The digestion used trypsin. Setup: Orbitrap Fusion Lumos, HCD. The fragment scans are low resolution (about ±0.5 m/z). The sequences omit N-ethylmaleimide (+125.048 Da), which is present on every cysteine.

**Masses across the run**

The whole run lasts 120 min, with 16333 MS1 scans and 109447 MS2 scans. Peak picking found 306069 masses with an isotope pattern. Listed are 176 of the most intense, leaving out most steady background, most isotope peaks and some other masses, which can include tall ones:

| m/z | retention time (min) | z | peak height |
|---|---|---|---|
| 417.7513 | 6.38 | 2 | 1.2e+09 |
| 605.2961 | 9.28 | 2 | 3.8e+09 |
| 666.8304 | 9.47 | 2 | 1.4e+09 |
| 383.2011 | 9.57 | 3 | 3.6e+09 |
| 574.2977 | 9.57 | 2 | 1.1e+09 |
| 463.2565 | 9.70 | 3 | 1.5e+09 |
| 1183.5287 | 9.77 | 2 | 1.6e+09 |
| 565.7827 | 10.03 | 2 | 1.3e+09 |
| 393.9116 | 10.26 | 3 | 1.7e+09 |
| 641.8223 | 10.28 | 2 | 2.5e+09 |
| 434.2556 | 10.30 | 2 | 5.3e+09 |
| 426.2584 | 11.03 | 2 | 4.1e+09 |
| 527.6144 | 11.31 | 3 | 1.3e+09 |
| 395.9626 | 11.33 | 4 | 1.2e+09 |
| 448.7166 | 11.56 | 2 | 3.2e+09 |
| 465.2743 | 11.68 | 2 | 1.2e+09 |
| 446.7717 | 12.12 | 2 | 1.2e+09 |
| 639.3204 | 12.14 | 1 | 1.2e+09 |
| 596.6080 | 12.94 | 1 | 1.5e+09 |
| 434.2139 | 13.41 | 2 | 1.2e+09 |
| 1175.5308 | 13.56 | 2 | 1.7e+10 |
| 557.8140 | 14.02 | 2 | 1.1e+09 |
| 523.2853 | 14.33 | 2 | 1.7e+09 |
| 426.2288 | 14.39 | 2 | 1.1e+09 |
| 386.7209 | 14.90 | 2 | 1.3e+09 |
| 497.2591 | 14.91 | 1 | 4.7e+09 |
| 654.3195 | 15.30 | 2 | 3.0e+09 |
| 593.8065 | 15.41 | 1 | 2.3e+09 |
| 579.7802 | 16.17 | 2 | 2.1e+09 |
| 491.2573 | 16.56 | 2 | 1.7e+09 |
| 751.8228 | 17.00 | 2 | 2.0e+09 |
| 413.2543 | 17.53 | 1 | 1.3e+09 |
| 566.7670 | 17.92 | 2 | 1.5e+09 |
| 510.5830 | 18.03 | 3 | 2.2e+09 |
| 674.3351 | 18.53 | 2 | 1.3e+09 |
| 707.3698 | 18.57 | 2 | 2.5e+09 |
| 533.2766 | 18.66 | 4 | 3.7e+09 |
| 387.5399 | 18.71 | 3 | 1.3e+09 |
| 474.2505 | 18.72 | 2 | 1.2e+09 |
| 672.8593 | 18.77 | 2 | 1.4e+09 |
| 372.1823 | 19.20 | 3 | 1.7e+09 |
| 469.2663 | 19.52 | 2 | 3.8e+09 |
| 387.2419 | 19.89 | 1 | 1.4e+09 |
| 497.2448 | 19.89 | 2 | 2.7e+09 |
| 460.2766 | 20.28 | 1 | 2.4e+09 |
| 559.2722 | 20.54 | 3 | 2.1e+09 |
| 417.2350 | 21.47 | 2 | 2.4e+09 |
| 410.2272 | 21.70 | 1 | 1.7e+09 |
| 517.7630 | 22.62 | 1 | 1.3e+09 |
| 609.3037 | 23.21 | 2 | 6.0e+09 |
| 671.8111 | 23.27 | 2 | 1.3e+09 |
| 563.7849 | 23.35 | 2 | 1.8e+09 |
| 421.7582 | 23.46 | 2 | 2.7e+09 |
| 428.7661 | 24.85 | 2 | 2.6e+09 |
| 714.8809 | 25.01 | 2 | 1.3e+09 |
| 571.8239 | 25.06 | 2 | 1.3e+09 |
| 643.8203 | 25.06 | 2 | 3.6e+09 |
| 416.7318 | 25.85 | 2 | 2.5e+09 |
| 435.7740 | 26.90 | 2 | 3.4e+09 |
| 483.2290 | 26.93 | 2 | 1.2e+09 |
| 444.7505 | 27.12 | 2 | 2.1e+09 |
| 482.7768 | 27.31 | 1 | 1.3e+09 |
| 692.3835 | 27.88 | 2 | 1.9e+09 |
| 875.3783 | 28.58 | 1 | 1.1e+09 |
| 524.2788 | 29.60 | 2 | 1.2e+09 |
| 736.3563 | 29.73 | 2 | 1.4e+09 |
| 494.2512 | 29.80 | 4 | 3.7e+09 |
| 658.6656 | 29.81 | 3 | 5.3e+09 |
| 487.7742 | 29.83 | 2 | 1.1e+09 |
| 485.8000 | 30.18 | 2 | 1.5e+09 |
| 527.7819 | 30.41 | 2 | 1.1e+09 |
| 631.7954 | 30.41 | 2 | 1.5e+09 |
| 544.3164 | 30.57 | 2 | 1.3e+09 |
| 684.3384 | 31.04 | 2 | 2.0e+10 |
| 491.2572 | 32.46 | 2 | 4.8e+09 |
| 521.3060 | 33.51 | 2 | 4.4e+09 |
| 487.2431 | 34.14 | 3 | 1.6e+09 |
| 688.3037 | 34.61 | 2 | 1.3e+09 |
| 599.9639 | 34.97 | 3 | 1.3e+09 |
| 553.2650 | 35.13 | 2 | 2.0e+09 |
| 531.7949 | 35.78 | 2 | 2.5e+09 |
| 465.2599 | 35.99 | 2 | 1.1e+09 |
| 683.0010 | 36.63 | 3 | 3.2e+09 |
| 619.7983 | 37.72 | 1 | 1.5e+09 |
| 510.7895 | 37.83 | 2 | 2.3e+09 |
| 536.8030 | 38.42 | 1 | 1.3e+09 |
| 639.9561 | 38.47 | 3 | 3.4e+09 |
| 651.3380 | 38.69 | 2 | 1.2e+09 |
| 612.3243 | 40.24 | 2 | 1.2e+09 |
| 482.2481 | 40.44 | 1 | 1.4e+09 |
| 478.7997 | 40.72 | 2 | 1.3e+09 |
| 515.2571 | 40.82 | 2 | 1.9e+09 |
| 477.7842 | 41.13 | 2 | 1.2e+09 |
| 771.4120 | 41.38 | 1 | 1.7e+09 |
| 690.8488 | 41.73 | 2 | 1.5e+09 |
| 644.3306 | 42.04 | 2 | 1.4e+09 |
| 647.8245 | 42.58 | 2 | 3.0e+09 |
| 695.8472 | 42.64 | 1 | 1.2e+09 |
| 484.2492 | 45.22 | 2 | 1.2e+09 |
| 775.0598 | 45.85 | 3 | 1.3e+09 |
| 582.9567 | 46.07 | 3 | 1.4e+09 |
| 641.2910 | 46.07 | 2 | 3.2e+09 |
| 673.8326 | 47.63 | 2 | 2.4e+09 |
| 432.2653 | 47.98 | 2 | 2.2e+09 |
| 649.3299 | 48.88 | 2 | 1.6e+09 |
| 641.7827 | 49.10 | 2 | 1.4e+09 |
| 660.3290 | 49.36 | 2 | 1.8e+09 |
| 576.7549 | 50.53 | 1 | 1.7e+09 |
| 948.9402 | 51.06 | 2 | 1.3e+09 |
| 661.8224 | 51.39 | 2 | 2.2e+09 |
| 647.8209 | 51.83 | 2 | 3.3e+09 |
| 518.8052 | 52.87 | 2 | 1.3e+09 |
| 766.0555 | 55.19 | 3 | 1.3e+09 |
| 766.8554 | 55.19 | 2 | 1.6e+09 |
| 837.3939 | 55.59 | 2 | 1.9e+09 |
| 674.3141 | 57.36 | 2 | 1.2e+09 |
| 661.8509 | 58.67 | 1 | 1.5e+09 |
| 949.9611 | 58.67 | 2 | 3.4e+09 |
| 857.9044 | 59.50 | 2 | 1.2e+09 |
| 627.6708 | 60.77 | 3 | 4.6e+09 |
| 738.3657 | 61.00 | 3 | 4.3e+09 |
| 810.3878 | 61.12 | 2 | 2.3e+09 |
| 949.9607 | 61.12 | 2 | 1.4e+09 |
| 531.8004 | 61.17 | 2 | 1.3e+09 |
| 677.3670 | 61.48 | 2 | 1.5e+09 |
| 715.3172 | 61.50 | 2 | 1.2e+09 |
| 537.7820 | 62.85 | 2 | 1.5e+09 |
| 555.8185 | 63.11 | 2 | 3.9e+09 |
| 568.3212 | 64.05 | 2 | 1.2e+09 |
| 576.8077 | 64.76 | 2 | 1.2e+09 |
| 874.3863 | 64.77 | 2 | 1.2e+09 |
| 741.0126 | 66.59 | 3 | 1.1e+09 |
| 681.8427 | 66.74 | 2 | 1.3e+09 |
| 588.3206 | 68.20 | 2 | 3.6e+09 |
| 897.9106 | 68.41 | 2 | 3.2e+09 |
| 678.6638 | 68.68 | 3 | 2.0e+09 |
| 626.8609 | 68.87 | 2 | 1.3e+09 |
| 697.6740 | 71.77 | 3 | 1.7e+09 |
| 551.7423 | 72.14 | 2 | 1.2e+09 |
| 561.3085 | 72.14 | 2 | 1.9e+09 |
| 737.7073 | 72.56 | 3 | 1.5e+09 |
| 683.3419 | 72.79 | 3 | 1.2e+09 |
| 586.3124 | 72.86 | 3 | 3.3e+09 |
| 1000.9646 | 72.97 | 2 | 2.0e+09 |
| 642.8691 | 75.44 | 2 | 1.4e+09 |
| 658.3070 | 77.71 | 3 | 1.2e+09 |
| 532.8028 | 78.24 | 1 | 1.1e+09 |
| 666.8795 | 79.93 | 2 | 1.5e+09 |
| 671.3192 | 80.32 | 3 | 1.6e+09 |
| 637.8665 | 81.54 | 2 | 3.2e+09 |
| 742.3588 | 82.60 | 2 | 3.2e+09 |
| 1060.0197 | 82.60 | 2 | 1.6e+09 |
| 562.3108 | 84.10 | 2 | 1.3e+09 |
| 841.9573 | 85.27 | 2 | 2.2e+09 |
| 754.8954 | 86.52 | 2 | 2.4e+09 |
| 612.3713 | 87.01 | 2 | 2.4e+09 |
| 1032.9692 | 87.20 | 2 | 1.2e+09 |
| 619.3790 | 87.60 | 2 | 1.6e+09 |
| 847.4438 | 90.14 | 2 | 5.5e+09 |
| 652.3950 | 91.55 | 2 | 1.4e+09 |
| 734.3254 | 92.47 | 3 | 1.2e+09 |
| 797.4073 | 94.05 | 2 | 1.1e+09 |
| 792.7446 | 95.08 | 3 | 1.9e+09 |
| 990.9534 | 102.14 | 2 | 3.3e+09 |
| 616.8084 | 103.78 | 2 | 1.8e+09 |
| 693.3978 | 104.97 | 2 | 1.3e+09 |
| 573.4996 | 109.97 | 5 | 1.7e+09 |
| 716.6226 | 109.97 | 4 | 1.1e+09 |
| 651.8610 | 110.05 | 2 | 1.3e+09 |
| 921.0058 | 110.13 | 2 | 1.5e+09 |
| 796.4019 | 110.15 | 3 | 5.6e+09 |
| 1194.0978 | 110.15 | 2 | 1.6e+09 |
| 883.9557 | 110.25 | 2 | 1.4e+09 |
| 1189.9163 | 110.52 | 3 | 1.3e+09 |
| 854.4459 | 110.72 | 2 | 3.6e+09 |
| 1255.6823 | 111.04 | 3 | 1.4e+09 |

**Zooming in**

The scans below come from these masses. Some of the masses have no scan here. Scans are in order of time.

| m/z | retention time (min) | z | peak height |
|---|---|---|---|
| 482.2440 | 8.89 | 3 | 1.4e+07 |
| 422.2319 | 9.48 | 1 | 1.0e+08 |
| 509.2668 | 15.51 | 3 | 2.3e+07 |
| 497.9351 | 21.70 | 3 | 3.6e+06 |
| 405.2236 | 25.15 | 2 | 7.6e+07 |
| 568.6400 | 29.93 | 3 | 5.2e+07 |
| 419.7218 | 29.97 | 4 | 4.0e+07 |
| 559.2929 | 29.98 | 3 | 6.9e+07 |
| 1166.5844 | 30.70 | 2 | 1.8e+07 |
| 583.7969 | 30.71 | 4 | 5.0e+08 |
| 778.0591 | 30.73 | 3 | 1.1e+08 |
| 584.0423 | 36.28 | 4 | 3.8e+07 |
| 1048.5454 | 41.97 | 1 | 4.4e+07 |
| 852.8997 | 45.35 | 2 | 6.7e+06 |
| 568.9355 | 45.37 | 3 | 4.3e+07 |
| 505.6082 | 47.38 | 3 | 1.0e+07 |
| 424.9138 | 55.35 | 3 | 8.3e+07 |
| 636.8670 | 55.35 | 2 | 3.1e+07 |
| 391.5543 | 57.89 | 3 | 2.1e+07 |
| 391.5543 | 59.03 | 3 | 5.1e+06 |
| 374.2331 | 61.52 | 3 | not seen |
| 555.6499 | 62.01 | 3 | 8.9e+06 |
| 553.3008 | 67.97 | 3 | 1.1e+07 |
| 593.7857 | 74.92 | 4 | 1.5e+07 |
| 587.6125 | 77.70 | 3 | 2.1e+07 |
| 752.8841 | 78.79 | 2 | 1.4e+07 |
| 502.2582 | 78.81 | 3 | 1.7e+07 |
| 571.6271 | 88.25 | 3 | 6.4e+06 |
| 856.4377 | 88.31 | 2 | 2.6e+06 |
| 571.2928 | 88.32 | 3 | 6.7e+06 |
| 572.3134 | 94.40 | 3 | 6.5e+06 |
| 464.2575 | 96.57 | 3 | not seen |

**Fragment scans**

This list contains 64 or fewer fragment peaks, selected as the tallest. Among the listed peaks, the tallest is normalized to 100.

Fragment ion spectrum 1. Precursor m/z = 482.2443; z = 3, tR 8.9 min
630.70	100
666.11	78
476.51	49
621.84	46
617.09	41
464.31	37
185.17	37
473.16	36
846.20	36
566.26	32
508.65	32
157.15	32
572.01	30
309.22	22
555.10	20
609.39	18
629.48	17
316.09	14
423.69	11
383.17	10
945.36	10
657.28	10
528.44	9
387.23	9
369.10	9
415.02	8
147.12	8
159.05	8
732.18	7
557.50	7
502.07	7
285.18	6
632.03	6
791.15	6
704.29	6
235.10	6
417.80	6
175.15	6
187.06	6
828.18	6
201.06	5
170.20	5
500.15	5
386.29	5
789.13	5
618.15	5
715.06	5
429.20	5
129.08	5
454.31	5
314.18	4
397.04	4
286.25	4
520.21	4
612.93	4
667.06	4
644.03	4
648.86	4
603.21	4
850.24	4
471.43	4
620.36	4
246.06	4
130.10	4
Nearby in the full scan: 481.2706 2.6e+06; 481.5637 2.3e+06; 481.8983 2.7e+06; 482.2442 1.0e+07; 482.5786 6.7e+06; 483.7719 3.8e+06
Candidates, best first:
- LAEDAVNDPHHVK: confident, 99%
Annotated peaks: {"y1-H2O": 129.08, "y1": 147.12, "a2": 157.15, "b2": 185.17, "y2": 246.06, "y5^2": 309.22, "b3": 314.18, "y8^3": 316.09, "y3": 383.17, "y7^2": 423.69, "b4": 429.20, "y8^2": 473.16, "prec-H2O^3": 476.51, "b5": 500.15, "y9^2": 508.65, "y4": 520.21, "y10^2": 566.26, "y5": 617.09, "y5 iso1": 618.15, "y11^2": 630.70, "y12-H2O^2": 657.28, "y12^2": 666.11, "y6": 732.18, "b8": 828.18, "y7": 846.20, "y8": 945.36}

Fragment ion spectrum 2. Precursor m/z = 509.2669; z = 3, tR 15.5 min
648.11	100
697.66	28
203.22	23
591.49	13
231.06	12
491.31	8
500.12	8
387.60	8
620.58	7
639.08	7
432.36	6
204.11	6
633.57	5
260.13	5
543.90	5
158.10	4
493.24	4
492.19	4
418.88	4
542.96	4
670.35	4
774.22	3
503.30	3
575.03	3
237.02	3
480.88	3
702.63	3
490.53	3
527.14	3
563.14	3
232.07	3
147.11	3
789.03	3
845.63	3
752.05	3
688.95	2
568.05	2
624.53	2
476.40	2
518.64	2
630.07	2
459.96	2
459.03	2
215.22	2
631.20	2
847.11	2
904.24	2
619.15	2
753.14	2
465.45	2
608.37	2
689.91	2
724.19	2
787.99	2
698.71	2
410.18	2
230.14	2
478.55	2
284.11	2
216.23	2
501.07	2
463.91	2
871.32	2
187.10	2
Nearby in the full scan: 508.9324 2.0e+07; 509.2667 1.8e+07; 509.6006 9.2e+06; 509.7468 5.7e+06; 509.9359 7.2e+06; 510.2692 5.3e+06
Candidates, best first:
- MVLETDRHPGELK selected as M+1: confident, 99%
Annotated peaks: {"y1": 147.11, "a2": 203.22, "b2": 231.06, "y2": 260.13, "y7^2": 418.88, "y8^2": 476.40, "y10^2": 591.49, "y11^2": 648.11, "y12^2": 697.66}

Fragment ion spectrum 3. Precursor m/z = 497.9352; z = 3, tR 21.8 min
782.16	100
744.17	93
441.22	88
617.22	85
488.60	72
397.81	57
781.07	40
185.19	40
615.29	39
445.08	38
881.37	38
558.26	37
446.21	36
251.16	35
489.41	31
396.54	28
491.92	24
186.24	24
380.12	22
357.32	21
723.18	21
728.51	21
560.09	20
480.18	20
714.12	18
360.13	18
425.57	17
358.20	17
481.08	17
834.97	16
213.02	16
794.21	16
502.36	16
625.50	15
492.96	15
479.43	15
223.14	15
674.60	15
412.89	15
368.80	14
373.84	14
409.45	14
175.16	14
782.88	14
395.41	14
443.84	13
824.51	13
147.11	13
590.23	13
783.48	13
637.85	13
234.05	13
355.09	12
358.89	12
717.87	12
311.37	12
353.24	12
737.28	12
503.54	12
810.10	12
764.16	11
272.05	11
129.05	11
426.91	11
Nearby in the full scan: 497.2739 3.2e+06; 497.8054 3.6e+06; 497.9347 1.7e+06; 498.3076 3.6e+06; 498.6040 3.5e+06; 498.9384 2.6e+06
Candidates, best first:
- GSNPGHDVAVIAVQK: fairly confident, 85%
- something else: doubtful, 15%
Annotated peaks: {"y1": 147.11, "y4": 445.08, "prec-H2O^3": 491.92, "y5": 558.26, "y12^2": 617.22, "y13^2": 674.60, "y14^2": 717.87, "y7": 728.51, "b8": 764.16}

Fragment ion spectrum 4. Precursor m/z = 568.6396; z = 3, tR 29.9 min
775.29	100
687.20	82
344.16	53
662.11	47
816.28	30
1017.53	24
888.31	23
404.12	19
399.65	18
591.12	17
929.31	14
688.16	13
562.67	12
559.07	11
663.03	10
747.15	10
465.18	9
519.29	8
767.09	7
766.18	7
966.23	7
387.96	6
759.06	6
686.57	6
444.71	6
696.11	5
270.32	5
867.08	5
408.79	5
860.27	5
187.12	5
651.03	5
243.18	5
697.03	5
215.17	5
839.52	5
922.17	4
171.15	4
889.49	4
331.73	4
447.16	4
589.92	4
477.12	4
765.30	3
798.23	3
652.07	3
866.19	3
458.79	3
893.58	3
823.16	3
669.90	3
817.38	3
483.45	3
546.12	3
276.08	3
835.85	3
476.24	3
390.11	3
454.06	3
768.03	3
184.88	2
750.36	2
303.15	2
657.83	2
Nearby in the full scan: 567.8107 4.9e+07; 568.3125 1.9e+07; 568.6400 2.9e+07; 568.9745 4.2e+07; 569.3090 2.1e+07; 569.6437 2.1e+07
Candidates, best first:
- RGYVDAIIEPADTRK: confident, 99%
Annotated peaks: {"y2": 303.15, "y6^2": 344.16, "y7-H2O^2": 399.65, "y3": 404.12, "b8^2": 444.71, "y8^2": 465.18, "b4": 476.24, "y4": 519.29, "prec-H2O^3": 562.67, "b5": 591.12, "b6": 662.11, "b6 iso1": 663.03, "y6": 687.20, "y6 iso1": 688.16, "b7": 775.29, "y7-H2O": 798.23, "y7": 816.28, "y7 iso1": 817.38, "b8": 888.31, "b8 iso1": 889.49, "y8": 929.31, "b9": 1017.53}

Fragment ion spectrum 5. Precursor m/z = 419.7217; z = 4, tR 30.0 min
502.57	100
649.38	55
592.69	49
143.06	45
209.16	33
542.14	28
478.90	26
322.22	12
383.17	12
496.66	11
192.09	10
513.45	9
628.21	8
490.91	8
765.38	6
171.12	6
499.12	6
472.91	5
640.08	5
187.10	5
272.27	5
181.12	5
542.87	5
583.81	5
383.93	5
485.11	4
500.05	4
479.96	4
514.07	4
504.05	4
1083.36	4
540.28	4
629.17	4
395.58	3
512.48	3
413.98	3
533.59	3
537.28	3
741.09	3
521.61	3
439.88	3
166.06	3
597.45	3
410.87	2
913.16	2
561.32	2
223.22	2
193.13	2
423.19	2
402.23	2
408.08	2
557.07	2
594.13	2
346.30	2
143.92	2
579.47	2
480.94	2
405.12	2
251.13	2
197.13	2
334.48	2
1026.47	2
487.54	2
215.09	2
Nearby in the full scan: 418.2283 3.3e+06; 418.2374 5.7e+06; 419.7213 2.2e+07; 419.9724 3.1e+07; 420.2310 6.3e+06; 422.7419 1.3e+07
Candidates, best first:
- GIAHITGGGFHENLPR: confident, 99%
Annotated peaks: {"a2": 143.06, "b2": 171.12, "y2": 272.27, "b9^2 or y6^2": 383.17, "y13^3": 478.90, "y14-H2O^3": 496.66, "y14^3": 502.57, "y9^2": 513.45, "y10^2": 542.14, "y11^2": 592.69, "y5": 628.21, "y5 iso1": 629.17, "y12^2": 649.38, "y6": 765.38, "y9": 1026.47}

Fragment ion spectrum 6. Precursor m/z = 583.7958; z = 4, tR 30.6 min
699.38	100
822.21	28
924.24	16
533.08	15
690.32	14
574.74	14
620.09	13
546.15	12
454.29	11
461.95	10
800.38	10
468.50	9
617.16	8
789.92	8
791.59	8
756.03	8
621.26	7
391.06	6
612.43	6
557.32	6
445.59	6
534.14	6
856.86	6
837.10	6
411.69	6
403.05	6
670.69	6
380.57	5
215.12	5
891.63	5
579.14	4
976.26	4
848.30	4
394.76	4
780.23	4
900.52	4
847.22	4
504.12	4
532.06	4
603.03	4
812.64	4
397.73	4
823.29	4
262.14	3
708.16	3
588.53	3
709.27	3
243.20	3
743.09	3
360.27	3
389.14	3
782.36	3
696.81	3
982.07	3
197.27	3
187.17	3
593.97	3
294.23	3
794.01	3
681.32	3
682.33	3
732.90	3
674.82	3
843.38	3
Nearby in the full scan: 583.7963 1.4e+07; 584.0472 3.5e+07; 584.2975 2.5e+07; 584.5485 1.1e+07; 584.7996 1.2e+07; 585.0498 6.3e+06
Candidates, best first:
- LEHTINNLGVQHENLSAAESR: confident, 99%
Annotated peaks: {"y3": 391.06, "y4": 461.95, "b8^2": 468.50, "y5": 533.08, "y5 iso1": 534.14, "b10^2": 546.15, "y6": 620.09, "y12^2": 670.69, "y13-H2O^2 or b6-H2O": 690.32, "y13^2": 699.38, "b6": 708.16, "b14^2": 800.38, "b7": 822.21, "b7 iso1": 823.29, "y8": 847.22, "b15^2": 856.86, "y9": 976.26}

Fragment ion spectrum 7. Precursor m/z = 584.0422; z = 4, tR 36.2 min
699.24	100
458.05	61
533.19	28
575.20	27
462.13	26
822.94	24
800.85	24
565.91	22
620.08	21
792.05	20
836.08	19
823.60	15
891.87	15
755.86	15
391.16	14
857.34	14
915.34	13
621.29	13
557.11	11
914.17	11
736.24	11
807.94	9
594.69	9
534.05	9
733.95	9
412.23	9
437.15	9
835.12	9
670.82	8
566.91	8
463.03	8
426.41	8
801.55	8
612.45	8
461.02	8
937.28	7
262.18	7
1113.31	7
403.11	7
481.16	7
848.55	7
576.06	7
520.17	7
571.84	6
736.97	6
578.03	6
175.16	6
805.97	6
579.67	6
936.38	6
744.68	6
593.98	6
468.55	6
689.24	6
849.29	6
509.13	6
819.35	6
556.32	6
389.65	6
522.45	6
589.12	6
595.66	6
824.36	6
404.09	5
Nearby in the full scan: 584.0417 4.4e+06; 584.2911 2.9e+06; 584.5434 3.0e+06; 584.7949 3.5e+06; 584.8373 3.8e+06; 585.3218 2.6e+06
Against scan 6, the neutral mass is about 0.99 Da heavier. Recurring here: scan 6's b14^2, b15^2, y3, y4, y5, y6 and y13^2.
Candidates, best first:
- LEHTINN[+0.9840]LGVQHENLSAAESR: tentative, 55%
- LEHTIN[+0.9840]NLGVQHENLSAAESR: tentative, 40%
Annotated peaks (best match): {"y1": 175.16, "y2": 262.18, "y3": 391.16, "b7^2": 412.23, "y4": 462.13, "y4 iso1": 463.03, "b4": 481.16, "y5": 533.19, "y5 iso1": 534.05, "y10^2": 557.11, "y6": 620.08, "y13^2": 699.24, "y14^2": 755.86, "b14-H2O^2": 792.05, "b14^2": 800.85, "b15^2": 857.34, "b16-H2O^2": 891.87}

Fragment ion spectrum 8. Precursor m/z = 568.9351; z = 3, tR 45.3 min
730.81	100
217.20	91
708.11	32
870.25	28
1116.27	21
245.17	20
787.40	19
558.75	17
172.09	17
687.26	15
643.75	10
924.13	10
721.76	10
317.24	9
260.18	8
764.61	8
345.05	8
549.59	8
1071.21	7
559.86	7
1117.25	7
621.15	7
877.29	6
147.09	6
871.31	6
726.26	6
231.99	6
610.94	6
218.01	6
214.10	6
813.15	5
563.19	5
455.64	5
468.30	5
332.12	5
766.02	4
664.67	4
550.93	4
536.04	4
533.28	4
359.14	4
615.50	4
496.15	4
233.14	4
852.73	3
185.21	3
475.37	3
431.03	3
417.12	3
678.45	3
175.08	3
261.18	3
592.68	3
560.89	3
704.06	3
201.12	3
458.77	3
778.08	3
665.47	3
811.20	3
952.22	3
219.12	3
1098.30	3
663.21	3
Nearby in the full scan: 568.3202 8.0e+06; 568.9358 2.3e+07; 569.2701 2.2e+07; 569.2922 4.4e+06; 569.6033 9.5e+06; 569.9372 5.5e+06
Candidates, best first:
- M[+15.9949]ISSGICGSDDHVLK selected as M+2: confident, 99%
Annotated peaks: {"y1": 147.09, "y2": 260.18, "y3": 359.14, "y12^2": 678.45, "y13^2": 721.76, "y6": 726.26, "y8": 870.25, "y8 iso1": 871.31}

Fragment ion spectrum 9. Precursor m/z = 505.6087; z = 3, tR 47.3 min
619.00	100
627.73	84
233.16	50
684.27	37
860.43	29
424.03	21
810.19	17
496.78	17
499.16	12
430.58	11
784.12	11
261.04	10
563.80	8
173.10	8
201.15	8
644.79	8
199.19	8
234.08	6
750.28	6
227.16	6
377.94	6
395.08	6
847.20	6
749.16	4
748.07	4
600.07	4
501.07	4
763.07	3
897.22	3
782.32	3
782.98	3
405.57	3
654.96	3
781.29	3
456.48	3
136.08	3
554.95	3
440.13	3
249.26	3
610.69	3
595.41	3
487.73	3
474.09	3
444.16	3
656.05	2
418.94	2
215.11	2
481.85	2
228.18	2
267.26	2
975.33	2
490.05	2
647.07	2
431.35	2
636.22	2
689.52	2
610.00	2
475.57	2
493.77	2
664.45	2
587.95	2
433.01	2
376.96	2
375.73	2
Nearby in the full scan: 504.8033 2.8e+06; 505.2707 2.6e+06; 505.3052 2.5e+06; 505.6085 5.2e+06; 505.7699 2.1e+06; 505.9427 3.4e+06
Candidates, best first:
- FIQEHPYVNVLR: confident, 99%
Annotated peaks: {"imm(Y)": 136.08, "a2": 233.16, "b2": 261.04, "y7^2": 430.58, "y9^2": 563.80, "y10-H2O^2": 619.00, "y10^2": 627.73, "y11^2": 684.27, "y7": 860.43}

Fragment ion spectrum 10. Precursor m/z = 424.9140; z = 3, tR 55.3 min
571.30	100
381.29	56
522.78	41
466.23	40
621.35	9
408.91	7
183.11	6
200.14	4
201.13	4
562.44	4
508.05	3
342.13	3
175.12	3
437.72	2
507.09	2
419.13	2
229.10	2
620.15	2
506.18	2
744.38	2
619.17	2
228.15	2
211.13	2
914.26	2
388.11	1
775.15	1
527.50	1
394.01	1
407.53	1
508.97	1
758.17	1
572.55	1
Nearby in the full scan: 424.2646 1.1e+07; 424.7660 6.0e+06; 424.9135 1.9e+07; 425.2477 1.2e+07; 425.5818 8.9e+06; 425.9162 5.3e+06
Candidates, best first:
- MPIGVMVTLRR: confident, 99%
Annotated peaks: {"y1": 175.12, "b4^2": 200.14, "b2": 229.10, "b3": 342.13, "y10^3 or b4-H2O": 381.29, "prec-H2O^3": 419.13, "y7^2": 437.72, "y8^2": 466.23, "y9^2": 522.78, "y10-H2O^2": 562.44, "y10^2": 571.30}

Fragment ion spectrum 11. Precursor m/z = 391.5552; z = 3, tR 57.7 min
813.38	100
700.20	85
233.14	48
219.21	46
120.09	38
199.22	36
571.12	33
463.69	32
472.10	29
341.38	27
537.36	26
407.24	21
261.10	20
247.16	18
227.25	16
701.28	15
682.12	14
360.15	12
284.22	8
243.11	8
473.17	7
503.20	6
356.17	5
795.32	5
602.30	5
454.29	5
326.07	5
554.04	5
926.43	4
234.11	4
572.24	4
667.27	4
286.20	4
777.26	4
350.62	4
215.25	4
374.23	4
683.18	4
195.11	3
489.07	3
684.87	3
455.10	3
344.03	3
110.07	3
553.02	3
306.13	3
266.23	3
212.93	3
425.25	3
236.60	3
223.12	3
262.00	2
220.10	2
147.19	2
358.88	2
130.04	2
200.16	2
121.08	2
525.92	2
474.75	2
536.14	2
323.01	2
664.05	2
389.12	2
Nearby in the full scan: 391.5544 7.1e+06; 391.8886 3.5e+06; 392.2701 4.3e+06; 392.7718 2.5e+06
Candidates, best first:
- VFIIEVMGHK: confident, 99%
Annotated peaks: {"imm(H)": 110.07, "imm(F)": 120.09, "y1-NH3": 130.04, "y1": 147.19, "a2": 219.21, "b2": 247.16, "y2": 284.22, "y5^2": 286.20, "y6^2": 350.62, "b3": 360.15, "y7^2": 407.24, "y8^2": 463.69, "y4": 472.10, "y9^2": 537.36, "y5": 571.12, "y5 iso1": 572.24, "b5": 602.30, "y6": 700.20, "y7": 813.38, "y8": 926.43}

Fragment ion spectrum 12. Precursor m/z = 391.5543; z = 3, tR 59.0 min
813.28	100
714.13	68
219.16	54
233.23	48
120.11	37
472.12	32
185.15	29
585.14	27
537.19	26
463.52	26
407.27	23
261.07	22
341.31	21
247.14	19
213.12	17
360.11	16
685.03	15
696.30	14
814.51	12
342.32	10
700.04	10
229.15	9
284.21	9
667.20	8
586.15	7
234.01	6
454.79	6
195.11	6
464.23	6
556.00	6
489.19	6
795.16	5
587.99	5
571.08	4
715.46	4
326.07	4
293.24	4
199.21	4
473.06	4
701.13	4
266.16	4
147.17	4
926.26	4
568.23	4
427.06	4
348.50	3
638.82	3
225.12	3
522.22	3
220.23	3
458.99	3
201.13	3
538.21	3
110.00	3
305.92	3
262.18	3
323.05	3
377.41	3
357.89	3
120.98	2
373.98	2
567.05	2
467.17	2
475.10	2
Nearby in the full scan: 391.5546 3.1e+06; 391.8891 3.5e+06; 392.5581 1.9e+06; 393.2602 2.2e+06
Same precursor as scan 11. The peaks in common include that scan's y4, y5, y6, y7, y7^2, y8, y8^2 and y9^2.
Candidates, best first:
- VFIIEVMGHK: confident, 99%
Annotated peaks: {"imm(H)": 110.00, "imm(F)": 120.11, "y1": 147.17, "a2": 219.16, "b2-H2O": 229.15, "b2": 247.14, "y2": 284.21, "y3-H2O": 323.05, "y3": 341.31, "b3": 360.11, "y7^2": 407.27, "y8^2": 463.52, "y4": 472.12, "y9^2": 537.19, "y5": 571.08, "y6": 700.04, "y7": 813.28, "y8": 926.26}

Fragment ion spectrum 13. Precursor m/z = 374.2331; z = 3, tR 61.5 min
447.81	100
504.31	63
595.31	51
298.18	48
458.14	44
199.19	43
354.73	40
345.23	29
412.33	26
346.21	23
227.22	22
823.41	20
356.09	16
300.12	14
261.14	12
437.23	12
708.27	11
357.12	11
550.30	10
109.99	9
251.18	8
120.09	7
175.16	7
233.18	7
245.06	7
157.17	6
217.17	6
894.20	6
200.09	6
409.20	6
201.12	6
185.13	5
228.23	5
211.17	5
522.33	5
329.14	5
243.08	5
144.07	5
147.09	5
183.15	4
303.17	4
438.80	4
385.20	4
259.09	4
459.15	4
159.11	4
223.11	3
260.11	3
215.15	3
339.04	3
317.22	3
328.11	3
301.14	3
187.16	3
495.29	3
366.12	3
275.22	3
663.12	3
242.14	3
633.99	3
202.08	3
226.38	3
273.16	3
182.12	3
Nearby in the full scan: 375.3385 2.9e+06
Candidates, best first:
- ILADIHIGLR: confident, 99%
Annotated peaks: {"imm(H)": 109.99, "y1": 175.16, "a2 or y5^3": 199.19, "b2": 227.22, "b3 or y5^2": 298.18, "y3": 345.23, "y6^2": 354.73, "y7^2": 412.33, "y8^2": 447.81, "y4": 458.14, "y4 iso1": 459.15, "y9^2": 504.31, "y5": 595.31, "y6": 708.27, "y7": 823.41}

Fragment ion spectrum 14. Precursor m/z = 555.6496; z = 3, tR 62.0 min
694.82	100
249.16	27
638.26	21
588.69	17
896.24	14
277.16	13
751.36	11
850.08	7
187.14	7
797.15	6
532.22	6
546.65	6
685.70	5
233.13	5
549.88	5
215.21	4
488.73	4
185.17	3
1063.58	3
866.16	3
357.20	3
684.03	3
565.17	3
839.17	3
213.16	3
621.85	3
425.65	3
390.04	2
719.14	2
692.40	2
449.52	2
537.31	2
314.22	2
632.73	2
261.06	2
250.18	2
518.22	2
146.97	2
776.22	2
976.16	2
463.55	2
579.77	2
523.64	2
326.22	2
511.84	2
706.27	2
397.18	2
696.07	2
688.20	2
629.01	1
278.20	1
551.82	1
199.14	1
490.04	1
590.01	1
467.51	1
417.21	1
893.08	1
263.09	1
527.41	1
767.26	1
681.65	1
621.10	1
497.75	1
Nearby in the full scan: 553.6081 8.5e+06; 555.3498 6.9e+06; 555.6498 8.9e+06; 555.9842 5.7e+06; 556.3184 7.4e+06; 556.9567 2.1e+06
Candidates, best first:
- YILVLSHDEVVHLK: confident, 99%
Annotated peaks: {"a2": 249.16, "b2": 277.16, "b3": 390.04, "y8^2": 488.73, "y9^2": 532.22, "prec-H2O^3": 549.88, "y10^2": 588.69, "y11^2": 638.26, "y12^2": 694.82, "y13^2 or b13-H2O^2": 751.36, "y9": 1063.58}

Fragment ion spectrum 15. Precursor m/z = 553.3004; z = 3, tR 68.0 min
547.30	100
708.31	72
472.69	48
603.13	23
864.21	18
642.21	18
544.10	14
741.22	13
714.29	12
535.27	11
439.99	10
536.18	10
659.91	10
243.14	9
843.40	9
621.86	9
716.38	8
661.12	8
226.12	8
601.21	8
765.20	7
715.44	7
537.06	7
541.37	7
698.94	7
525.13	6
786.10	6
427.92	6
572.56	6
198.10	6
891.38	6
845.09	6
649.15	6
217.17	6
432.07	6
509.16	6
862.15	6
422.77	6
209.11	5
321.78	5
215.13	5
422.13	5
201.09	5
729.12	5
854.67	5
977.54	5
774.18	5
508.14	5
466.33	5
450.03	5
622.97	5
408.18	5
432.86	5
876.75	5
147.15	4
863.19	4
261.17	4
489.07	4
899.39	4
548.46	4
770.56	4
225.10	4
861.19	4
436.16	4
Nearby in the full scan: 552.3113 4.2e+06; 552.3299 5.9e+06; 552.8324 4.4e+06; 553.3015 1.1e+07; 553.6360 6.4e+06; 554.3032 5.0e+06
Candidates, best first:
- QNPLTSYLVSHGLTK: confident, 98%
Annotated peaks: {"y1": 147.15, "b2": 243.14, "y13^3": 472.69, "prec-H2O^3": 547.30, "y11^2": 603.13, "y6": 642.21, "y12^2": 659.91, "y13^2": 708.31, "y7": 741.22}

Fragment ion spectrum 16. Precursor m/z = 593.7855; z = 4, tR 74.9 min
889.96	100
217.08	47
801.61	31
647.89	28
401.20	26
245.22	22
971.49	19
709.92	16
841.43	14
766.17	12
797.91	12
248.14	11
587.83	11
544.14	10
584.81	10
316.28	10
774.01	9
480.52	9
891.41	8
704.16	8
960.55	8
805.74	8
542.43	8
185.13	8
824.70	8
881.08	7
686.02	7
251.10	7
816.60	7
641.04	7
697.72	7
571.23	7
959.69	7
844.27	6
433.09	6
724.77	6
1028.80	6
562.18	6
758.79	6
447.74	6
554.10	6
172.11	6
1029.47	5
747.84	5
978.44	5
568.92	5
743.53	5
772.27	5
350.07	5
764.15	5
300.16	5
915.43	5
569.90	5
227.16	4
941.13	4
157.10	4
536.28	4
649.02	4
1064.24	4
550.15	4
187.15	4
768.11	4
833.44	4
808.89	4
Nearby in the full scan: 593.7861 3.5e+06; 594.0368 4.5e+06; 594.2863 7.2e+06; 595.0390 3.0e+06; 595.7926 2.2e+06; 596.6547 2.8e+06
Candidates, best first:
- MLADYPADTLHETIPGFHDTK: confident, 99%
Annotated peaks: {"a2": 217.08, "b2-H2O": 227.16, "b2": 245.22, "y2": 248.14, "b3": 316.28, "y7^2": 401.20, "y6 or y19-H2O^3": 704.16, "y7": 801.61, "y15^2": 841.43, "y16^2": 889.96, "b9-H2O": 960.55, "y17^2": 971.49, "b9": 978.44}

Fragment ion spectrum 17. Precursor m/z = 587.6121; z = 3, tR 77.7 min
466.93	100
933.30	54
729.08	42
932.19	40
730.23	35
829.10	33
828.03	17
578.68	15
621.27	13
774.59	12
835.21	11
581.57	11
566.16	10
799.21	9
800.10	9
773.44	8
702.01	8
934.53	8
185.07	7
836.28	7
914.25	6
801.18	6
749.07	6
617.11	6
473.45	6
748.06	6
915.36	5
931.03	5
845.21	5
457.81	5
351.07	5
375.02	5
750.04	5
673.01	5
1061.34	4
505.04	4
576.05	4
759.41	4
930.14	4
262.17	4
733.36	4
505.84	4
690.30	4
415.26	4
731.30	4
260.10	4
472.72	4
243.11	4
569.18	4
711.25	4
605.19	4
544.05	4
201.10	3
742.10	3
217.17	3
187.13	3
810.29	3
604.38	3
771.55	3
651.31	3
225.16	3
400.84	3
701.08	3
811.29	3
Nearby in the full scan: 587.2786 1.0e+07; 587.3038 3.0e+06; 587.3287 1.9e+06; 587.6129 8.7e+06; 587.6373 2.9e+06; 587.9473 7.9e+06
Candidates, best first:
- SHPEDYVPSMLDELK selected as M+1: confident, 99%
Annotated peaks: {"y2": 260.10, "y8^2": 466.93, "b5": 566.16, "y5": 617.11, "b6": 729.08, "y6": 748.06, "b7 or y14-H2O^2": 828.03, "y7": 835.21, "y7 iso1": 836.28, "y8": 932.19}

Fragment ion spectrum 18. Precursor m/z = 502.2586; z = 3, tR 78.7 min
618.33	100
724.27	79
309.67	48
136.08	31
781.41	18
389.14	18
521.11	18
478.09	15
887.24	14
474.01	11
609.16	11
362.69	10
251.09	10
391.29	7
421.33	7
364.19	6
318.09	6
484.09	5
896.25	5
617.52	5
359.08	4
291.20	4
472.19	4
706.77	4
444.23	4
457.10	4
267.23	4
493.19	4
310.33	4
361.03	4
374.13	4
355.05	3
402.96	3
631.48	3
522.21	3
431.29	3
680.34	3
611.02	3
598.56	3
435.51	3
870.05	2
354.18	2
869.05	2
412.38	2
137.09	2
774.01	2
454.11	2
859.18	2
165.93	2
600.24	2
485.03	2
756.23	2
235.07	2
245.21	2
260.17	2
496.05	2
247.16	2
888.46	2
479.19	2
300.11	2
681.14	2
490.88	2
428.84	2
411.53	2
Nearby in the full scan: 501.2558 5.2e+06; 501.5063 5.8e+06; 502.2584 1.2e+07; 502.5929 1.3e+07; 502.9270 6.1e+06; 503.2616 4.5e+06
Candidates, best first:
- IHLNMDYPFNLK: confident, 99%
Annotated peaks: {"imm(Y)": 136.08, "b2": 251.09, "y5^2": 309.67, "b6^2": 362.69, "b3": 364.19, "y3": 374.13, "y6^2": 391.29, "b7^2": 444.23, "b4": 478.09, "b4 iso1": 479.19, "y4": 521.11, "y4 iso1": 522.21, "y5-H2O": 600.24, "b5": 609.16, "y5": 618.33, "b6": 724.27, "y6": 781.41, "b7": 887.24, "y7": 896.25}

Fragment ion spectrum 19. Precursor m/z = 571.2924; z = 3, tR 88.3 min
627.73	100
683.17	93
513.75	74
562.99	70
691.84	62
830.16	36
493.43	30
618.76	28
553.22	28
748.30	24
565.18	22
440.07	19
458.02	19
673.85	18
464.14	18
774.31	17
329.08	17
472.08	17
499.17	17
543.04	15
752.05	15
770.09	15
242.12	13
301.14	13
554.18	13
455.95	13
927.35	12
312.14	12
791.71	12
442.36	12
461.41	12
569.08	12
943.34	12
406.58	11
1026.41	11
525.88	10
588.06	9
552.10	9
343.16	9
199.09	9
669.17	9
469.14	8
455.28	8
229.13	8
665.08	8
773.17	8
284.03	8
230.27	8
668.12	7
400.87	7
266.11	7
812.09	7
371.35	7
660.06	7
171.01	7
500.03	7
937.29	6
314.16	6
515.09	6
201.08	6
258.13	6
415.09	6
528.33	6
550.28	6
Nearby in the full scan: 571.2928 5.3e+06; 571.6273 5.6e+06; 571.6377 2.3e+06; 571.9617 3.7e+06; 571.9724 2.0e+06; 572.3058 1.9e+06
Candidates, best first:
- ESLQEVVDFLHNPGK: confident, 99%
Annotated peaks: {"b2-H2O": 199.09, "y3": 301.14, "b3-H2O": 312.14, "y9^3": 343.16, "y7^2": 406.58, "y4": 415.09, "y8^2": 464.14, "y9^2": 513.75, "y14^3": 528.33, "y5": 552.10, "y10^2": 562.99, "y11^2": 627.73, "y12^2": 691.84, "y13^2": 748.30, "y8": 927.35, "y9": 1026.41}

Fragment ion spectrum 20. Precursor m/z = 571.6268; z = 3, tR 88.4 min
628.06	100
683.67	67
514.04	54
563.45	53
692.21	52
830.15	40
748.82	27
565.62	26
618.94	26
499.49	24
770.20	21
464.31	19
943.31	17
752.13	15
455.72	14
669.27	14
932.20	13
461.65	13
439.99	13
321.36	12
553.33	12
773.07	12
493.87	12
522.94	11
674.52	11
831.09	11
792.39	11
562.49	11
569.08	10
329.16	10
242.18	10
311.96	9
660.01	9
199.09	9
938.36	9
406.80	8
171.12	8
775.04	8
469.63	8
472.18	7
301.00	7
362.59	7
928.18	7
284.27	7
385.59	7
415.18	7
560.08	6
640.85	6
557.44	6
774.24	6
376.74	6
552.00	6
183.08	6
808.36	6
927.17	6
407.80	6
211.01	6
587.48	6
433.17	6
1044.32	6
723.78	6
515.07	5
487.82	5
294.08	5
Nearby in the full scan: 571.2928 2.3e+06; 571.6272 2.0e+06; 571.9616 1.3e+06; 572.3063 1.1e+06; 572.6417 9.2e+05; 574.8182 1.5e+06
Candidates, best first:
- ESLQEVVDFLHNPGK selected as M+1: confident, 99%
Annotated peaks: {"b2-H2O": 199.09, "y3": 301.00, "y7^2": 406.80, "y4": 415.18, "y12^3": 461.65, "y8^2": 464.31, "y13^3": 499.49, "y9^2": 514.04, "y10^2": 563.45, "prec-H2O^3": 565.62, "y11-H2O^2": 618.94, "y11^2": 628.06, "b6-NH3": 669.27, "y12^2": 692.21, "y13^2": 748.82, "y14^2": 792.39}

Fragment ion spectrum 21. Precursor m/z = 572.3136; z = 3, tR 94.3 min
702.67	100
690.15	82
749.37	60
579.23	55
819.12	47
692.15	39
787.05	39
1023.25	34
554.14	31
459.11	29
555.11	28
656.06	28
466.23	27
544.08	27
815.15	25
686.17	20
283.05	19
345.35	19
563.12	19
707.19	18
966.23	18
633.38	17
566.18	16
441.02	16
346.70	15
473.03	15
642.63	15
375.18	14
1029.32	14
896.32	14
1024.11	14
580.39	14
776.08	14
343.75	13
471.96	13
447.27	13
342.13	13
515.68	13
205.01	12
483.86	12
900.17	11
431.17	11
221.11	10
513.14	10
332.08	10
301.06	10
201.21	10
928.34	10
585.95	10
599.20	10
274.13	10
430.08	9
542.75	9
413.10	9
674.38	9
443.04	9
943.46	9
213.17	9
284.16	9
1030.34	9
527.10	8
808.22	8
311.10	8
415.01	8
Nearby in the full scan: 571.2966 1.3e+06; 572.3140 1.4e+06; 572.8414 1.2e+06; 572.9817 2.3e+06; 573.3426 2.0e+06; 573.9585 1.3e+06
Candidates, best first:
- RIPVILGFEGWDAGGK: confident, 99%
Annotated peaks: {"y4": 332.08, "b6^2": 346.70, "b7^2": 375.18, "y5-NH3": 430.08, "b4": 466.23, "y9^2": 483.86, "b9^2": 513.14, "prec-H2O^3": 566.18, "b5": 579.23, "b5 iso1": 580.39, "y7": 690.15, "b12^2": 692.15, "b7": 749.37, "y8": 819.12, "b8": 896.32, "y9": 966.23, "y10": 1023.25, "y10 iso1": 1024.11}

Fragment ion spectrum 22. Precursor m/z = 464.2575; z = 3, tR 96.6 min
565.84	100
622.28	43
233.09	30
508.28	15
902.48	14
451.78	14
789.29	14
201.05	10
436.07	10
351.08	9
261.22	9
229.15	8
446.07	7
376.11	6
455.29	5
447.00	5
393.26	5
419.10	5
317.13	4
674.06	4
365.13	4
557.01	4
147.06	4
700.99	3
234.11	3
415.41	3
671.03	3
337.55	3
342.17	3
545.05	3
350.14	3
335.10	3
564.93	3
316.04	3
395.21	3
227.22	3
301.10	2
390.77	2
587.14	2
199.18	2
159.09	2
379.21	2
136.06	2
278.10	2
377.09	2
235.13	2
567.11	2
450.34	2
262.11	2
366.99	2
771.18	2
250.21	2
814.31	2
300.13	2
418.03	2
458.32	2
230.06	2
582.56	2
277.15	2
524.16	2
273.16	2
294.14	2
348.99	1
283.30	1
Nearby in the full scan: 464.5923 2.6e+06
Candidates, best first:
- FLDILDELREK: confident, 99%
Annotated peaks: {"y1": 147.06, "a2": 233.09, "b2": 261.22, "y5^2": 337.55, "b3": 376.11, "b3 iso1": 377.09, "y6^2": 395.21, "y7^2": 451.78, "y8^2": 508.28, "y9^2": 565.84, "y10^2": 622.28, "y6": 789.29, "y7": 902.48}

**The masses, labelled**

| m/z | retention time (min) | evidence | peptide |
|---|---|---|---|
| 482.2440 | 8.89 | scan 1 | LAEDAVNDPHHVK |
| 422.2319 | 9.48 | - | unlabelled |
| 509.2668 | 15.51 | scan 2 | MVLETDRHPGELK selected as M+1 |
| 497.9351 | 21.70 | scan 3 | GSNPGHDVAVIAVQK |
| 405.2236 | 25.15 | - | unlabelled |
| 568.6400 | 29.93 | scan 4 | RGYVDAIIEPADTRK |
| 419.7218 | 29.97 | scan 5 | GIAHITGGGFHENLPR |
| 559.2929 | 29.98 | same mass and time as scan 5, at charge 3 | GIAHITGGGFHENLPR |
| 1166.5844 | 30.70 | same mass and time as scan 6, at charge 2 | LEHTINNLGVQHENLSAAESR |
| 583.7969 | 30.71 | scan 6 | LEHTINNLGVQHENLSAAESR |
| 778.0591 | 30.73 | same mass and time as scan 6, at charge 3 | LEHTINNLGVQHENLSAAESR |
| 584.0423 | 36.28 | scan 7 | LEHTINN[+0.9840]LGVQHENLSAAESR (site uncertain) |
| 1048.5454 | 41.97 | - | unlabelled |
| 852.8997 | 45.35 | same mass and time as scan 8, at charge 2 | M[+15.9949]ISSGICGSDDHVLK selected as M+2 |
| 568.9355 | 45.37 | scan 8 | M[+15.9949]ISSGICGSDDHVLK selected as M+2 |
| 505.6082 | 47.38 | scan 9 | FIQEHPYVNVLR |
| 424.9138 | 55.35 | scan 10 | MPIGVMVTLRR |
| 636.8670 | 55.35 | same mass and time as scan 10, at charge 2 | MPIGVMVTLRR |
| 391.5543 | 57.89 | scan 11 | VFIIEVMGHK |
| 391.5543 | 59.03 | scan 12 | VFIIEVMGHK |
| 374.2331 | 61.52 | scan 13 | ILADIHIGLR |
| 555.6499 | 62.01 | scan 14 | YILVLSHDEVVHLK |
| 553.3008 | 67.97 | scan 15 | QNPLTSYLVSHGLTK |
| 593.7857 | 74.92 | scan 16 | MLADYPADTLHETIPGFHDTK |
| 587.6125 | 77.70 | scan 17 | SHPEDYVPSMLDELK selected as M+1 |
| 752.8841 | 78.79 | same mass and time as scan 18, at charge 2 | IHLNMDYPFNLK |
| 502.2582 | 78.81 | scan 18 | IHLNMDYPFNLK |
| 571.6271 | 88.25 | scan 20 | ESLQEVVDFLHNPGK selected as M+1 |
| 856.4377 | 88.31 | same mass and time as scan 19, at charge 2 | ESLQEVVDFLHNPGK |
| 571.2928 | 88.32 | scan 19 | ESLQEVVDFLHNPGK |
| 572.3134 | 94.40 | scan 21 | RIPVILGFEGWDAGGK |
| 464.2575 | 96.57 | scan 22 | FLDILDELREK |